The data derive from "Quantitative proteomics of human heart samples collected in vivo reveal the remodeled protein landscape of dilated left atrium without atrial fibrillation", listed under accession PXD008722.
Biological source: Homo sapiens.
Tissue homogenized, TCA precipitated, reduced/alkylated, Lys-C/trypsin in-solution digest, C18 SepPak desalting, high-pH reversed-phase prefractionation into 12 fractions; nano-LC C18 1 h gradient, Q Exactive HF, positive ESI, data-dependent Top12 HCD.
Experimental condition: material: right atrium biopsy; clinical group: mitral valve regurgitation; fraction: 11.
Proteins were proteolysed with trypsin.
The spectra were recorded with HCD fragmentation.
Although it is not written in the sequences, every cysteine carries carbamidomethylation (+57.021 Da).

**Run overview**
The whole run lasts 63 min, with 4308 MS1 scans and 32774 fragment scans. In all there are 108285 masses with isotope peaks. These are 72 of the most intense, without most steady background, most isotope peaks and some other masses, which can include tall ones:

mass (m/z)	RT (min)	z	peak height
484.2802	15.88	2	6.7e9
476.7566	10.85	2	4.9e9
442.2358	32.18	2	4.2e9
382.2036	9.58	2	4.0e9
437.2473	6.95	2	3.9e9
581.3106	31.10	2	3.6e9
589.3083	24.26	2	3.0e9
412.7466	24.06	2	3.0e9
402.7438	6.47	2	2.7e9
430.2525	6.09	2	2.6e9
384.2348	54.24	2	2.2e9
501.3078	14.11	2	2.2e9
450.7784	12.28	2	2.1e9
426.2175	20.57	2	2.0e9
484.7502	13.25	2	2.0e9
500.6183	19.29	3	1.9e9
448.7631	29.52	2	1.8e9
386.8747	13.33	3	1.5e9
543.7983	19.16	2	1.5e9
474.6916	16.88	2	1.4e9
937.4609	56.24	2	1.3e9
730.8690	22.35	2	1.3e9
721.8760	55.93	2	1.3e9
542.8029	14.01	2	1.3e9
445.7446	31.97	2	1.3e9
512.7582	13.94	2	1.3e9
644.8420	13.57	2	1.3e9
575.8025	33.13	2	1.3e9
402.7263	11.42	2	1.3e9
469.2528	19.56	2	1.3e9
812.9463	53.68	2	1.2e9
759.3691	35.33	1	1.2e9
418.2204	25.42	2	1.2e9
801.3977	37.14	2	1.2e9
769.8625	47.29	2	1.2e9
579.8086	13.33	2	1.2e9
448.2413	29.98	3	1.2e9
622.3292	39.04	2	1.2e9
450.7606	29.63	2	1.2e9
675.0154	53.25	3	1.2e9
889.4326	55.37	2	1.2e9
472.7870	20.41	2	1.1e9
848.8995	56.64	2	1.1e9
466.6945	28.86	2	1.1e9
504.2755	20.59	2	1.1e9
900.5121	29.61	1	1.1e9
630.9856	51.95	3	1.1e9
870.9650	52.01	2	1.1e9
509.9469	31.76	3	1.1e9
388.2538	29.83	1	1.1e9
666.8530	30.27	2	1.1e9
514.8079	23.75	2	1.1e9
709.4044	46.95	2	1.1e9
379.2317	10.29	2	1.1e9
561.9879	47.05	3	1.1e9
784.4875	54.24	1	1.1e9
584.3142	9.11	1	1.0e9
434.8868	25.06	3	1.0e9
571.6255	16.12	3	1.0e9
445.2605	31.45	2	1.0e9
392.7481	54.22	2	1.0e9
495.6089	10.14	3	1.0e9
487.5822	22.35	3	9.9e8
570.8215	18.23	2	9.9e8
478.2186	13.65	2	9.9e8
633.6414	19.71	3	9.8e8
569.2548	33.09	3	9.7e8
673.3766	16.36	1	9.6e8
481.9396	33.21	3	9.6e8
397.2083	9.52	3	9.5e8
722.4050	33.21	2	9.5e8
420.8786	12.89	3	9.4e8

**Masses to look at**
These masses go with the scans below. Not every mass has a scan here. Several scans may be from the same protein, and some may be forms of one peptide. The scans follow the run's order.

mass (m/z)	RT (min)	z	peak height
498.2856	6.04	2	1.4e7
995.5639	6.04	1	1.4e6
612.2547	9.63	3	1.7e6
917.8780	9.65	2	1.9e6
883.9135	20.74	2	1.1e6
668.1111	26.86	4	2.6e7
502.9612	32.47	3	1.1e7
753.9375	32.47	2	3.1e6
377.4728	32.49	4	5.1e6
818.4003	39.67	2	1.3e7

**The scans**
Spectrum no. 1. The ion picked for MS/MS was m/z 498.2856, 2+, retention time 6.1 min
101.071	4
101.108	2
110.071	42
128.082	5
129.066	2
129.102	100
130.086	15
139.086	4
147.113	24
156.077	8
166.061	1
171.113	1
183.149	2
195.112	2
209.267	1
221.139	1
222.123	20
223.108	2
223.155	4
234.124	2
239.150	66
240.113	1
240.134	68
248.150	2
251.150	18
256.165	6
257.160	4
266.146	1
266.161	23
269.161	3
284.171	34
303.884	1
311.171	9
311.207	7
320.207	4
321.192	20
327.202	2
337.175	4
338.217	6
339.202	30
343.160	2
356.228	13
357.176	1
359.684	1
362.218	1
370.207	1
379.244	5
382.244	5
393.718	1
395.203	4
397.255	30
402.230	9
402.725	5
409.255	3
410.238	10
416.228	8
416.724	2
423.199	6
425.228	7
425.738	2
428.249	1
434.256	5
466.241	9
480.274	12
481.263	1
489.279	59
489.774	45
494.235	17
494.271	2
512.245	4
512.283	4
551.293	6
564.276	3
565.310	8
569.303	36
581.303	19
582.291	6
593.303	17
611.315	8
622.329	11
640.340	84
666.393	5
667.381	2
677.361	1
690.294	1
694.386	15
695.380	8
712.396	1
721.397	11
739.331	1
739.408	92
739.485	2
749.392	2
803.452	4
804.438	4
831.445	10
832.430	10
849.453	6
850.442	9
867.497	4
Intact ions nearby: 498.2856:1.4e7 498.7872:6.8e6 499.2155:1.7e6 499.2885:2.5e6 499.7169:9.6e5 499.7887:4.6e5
Ranked matches:
1) QKVAGDLHK (prob. 99%)
Interpreted peaks:
mz,ion
129.102,y1-H2O
739.408,y7
640.340,y6
240.134,b2-NH3
239.150,b2-H2O
489.279,precursor-H2O++
489.774,precursor-NH3++
110.071,Imm-H
569.303,y5
284.171,y2
339.202,b3-NH3
397.255,y3
147.113,y1
266.161,y2-H2O
581.303,b6-H2O
251.150,int LH
130.086,y1-NH3
694.386,b7-H2O
356.228,b3
622.329,y6-H2O
721.397,y7-H2O
832.430,b8-NH3
831.445,b8-H2O
410.238,b4-NH3
416.228,b8-H2O++
425.228,b8++
338.217,b3-H2O
423.199,int GDLH
582.291,b6-NH3
551.293,y5-H2O
849.453,b8
434.256,y8++
379.244,y3-H2O
257.160,b2
101.071,a1
512.283,y4
867.497,y8
223.155,int LH-CO
409.255,b4-H2O
101.108,Imm-K
494.271,y4-H2O
343.160,int VAGD
129.066,int AG
425.738,y8-NH3++
712.396,b7
171.113,int VA
370.207,y7++
357.176,int AGDL

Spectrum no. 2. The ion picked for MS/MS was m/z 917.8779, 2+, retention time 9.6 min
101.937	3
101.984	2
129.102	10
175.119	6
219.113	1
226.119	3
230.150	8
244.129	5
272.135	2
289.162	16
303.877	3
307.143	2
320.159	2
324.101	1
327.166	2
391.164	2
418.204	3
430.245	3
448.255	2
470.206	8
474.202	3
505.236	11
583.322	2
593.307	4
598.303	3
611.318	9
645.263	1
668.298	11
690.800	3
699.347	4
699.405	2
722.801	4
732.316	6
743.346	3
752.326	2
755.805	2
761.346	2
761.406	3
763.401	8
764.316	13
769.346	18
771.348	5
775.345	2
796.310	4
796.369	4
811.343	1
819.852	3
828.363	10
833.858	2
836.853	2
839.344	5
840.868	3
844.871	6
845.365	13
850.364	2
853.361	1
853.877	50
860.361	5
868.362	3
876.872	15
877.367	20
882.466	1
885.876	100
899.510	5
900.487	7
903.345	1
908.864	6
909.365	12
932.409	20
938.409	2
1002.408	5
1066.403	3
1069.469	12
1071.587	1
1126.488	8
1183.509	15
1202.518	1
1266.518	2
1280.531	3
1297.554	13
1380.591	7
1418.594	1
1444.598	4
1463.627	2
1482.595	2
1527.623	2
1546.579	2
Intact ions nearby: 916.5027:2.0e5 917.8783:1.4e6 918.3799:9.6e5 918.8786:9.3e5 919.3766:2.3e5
Ranked matches:
1) DKM[Oxidation]M[Oxidation]NGGHYTYSENR (prob. 99%)
Interpreted peaks:
mz,ion
885.876,precursor-CH4SO++
932.409,y7
769.346,y6
289.162,y2
1183.509,y10
764.316,y13-CH4SO++
1297.554,y11
1069.469,y8
909.365,precursor-NH3++
505.236,y4
668.298,y5
828.363,y14-CH4SO++
1126.488,y9
1380.591,y12-CH4SO
908.864,precursor-H2O++
175.119,y1
244.129,b2
860.361,y14++
839.344,b8-CH4SO
1002.408,b9-CH4SO
1444.598,y12
796.310,y13++
722.801,y12++
690.800,y12-CH4SO++
1280.531,y11-NH3
226.119,b2-H2O
418.204,y3
1066.403,b9
474.202,b4-CH4SO
327.166,b3-CH4SO
1482.595,b13-CH4SO
1266.518,b11-CH4SO
272.135,y2-NH3
1527.623,y13-CH4SO
752.326,y6-NH3
1546.579,b13
391.164,b3
903.345,b8
645.263,b6-CH4SO

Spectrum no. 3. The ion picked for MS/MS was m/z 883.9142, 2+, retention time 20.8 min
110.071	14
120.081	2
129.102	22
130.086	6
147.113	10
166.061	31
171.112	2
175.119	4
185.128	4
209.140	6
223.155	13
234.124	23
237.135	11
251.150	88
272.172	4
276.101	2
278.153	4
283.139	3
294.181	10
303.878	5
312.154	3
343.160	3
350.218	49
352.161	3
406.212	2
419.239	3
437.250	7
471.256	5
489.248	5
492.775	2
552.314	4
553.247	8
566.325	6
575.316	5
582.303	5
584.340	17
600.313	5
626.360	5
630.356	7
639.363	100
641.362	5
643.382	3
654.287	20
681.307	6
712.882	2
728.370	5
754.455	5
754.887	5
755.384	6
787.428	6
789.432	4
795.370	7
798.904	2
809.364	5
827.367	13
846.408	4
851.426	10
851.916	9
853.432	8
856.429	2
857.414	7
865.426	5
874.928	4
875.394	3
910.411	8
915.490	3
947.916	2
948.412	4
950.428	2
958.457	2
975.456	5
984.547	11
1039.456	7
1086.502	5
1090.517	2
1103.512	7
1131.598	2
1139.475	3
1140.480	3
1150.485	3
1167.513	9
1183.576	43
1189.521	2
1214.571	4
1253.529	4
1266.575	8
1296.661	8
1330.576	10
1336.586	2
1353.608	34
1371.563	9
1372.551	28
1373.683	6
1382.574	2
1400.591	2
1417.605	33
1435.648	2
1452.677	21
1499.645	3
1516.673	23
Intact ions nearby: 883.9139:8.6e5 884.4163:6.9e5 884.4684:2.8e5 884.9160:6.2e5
Ranked matches:
1) IHVSYQETQQM[Oxidation]QMK (prob. 99%)
Interpreted peaks:
mz,ion
251.150,b2
350.218,b3
1353.608,y11-CH4SO
1417.605,y11
1516.673,y12
129.102,y1-H2O
1452.677,y12-CH4SO
110.071,Imm-H
223.155,a2
827.367,y13++
147.113,y1
1330.576,y10
1167.513,y9
851.916,precursor-CH4SO++
1266.575,y10-CH4SO
910.411,y7
553.247,y4
795.370,y13-CH4SO++
1103.512,y9-CH4SO
1039.456,y8
437.250,b4
857.414,b7
681.307,y5
130.086,y1-NH3
809.364,y6
489.248,y4-CH4SO
582.303,b5-H2O
975.456,y8-CH4SO
728.370,b6
600.313,b5
846.408,y7-CH4SO
278.153,y2
1214.571,b10
1499.645,y12-NH3
1150.485,y9-NH3
419.239,b4-H2O
875.394,precursor-NH3++
406.212,y3
958.457,b8
1400.591,y11-NH3

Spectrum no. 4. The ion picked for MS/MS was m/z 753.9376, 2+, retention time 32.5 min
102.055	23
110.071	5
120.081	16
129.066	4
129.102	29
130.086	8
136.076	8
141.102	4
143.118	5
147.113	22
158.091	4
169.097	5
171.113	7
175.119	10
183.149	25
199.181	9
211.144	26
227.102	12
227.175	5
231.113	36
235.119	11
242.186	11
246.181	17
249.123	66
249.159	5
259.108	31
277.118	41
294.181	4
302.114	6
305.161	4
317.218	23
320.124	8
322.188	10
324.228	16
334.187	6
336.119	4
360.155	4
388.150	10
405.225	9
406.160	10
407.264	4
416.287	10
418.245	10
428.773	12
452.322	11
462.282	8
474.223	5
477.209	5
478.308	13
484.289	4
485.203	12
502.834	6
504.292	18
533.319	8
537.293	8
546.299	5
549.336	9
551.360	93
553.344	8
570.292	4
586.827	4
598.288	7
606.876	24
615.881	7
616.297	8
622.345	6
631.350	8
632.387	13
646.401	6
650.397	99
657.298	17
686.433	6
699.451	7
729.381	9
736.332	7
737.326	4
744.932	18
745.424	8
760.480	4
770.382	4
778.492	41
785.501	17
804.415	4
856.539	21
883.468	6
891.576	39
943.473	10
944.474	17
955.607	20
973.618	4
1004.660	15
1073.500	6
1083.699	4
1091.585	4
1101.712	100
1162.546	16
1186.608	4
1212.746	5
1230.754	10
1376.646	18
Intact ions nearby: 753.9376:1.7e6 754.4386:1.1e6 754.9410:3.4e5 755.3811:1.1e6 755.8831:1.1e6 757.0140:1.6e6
Ranked matches:
1) EFEPLLKPHVAVK (prob. 99%)
Interpreted peaks:
mz,ion
1101.712,y10
650.397,y6
551.360,y10++
249.123,a2
277.118,b2
778.492,y7
891.576,y8
259.108,b2-H2O
129.102,y1-H2O
211.144,int PL
183.149,int PL-CO
606.876,y11-H2O++
102.055,a1
317.218,y3
147.113,y1
744.932,precursor-H2O++
504.292,int PHVAV
246.181,y2
324.228,int PLL
120.081,Imm-F
1004.660,y9
227.102,int EP
485.203,b4-H2O
235.119,int PH
452.322,int PLLK
242.186,int LK
388.150,b3-H2O
416.287,y4
406.160,b3
1230.754,y11
729.381,b6
199.181,int LL-CO
405.225,int PHVA
130.086,y1-NH3
616.297,b5
631.350,b11++
537.293,b9-H2O++
553.344,y5
745.424,precursor-NH3++
462.282,int KPHV
615.881,y11++
598.288,b5-H2O
171.113,int VA
622.345,b11-H2O++
686.433,int PLLKPH
334.187,int PHV
502.834,y9++
546.299,b9++
110.071,Imm-H
143.118,int VA-CO
227.175,int LL
1212.746,y11-H2O
1091.585,b9
586.827,b10-H2O++

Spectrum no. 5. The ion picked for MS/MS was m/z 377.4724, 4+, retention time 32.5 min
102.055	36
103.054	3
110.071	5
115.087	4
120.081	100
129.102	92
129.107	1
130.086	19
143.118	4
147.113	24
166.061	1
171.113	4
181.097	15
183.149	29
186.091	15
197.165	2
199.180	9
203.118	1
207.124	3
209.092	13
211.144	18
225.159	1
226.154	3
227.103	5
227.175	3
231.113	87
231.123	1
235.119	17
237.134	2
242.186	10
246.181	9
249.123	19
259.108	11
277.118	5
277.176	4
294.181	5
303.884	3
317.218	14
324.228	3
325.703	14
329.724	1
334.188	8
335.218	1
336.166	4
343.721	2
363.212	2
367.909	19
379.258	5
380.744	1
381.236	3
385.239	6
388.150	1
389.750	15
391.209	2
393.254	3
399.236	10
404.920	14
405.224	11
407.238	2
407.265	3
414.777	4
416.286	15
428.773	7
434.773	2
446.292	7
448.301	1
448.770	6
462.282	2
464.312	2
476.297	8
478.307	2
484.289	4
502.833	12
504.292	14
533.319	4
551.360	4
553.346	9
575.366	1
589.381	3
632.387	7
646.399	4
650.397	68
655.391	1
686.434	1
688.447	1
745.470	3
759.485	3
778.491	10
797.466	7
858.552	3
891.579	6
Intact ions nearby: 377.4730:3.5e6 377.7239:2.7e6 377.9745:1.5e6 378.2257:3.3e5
Same neutral mass as scan 4, in a different charge state and at about the same time. The peaks in common include that scan's y3, y4, y5, y6, y7, y8, y9++ and y10++.
Ranked matches:
1) EFEPLLKPHVAVK (prob. 99%)
Interpreted peaks:
mz,ion
120.081,Imm-F
129.102,y1-H2O
650.397,y6
102.055,a1
183.149,int PL-CO
147.113,y1
130.086,y1-NH3
367.909,y10+++
249.123,a2
211.144,int PL
235.119,int PH
416.286,y4
389.750,y7++
504.292,int PHVAV
325.703,y6++
317.218,y3
209.092,int EP-H2O
502.833,y9++
405.224,int PHVA
259.108,b2-H2O
242.186,int LK
778.491,y7
246.181,y2
199.180,int LL-CO
553.346,y5
334.188,int PHV
476.297,int LKPH
446.292,y8++
891.579,y8
277.118,b2
110.071,Imm-H
227.103,int EP
143.118,int VA-CO
171.113,int VA
277.176,y5++
551.360,y10++
381.236,y7-NH3++
227.175,int LL
226.154,int KP
207.124,int PH-CO
324.228,int PLL
237.134,int HV
462.282,int KPHV
363.212,int KPH
407.238,int HVAV
388.150,b3-H2O
686.434,int PLLKPH

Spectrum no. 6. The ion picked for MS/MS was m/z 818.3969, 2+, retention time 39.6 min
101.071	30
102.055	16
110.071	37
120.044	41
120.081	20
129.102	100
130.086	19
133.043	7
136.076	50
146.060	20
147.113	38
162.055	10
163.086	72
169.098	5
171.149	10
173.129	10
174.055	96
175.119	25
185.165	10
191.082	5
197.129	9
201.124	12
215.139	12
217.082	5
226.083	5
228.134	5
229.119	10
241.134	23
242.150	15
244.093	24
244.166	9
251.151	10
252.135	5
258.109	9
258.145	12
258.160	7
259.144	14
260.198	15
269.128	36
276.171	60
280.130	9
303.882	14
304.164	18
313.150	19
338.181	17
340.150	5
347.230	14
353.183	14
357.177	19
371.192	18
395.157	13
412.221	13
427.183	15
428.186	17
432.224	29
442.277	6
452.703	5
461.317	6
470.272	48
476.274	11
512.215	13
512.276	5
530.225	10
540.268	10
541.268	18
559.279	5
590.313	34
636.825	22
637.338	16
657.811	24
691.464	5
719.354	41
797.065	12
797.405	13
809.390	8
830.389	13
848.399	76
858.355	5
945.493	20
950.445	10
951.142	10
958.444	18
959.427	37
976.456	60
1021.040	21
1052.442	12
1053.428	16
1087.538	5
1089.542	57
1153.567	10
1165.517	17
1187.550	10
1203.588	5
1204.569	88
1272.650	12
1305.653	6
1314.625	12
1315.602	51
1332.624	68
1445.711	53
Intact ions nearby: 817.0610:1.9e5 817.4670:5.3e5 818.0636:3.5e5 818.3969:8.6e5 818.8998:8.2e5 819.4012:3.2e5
Ranked matches:
1) W[Trp->Kynurenin]LQDLQEENESLK (prob. 90%)
Interpreted peaks:
mz,ion
129.102,y1-H2O
1204.569,y10
848.399,y7
163.086,a1
1332.624,y11
276.171,a2
976.456,y8
1089.542,y9
1445.711,y12
1315.602,y11-NH3
719.354,y6
147.113,y1
959.427,y8-NH3
590.313,y5
101.071,Imm-Q
432.224,b3
657.811,y11-H2O++
244.093,int QD
357.177,int LQD
130.086,y1-NH3
958.444,y8-H2O
304.164,b2
371.192,int LQE
102.055,Imm-E
242.150,int LQ
260.198,y2
347.230,y3
353.183,int LQE-H2O
830.389,y7-H2O
1314.625,y11-H2O
201.124,int SL
476.274,y4
1187.550,y10-NH3
530.225,b4-NH3
229.119,int DL
173.129,int SL-CO
258.109,int QE
809.390,precursor-H2O++
217.082,int ES

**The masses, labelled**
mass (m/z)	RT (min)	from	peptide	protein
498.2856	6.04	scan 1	QKVAGDLHK	KTN1
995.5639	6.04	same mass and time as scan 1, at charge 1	QKVAGDLHK	KTN1
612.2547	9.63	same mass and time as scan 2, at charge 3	DKM[Oxidation]M[Oxidation]NGGHYTYSENR	PARK7
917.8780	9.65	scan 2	DKM[Oxidation]M[Oxidation]NGGHYTYSENR	PARK7
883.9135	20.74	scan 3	IHVSYQETQQM[Oxidation]QMK	KTN1
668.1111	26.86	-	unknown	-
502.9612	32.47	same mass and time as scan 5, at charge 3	EFEPLLKPHVAVK	UAP1L1
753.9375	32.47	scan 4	EFEPLLKPHVAVK	UAP1L1
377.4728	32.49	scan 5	EFEPLLKPHVAVK	UAP1L1
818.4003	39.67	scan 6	W[Trp->Kynurenin]LQDLQEENESLK	KTN1

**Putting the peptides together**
- Scans 1, 3 and 6: 3 peptides of Kinectin (KTN1, Q86UP2). These scans cover residues 394-407, 896-908 and 1277-1285 of its 1357 residues.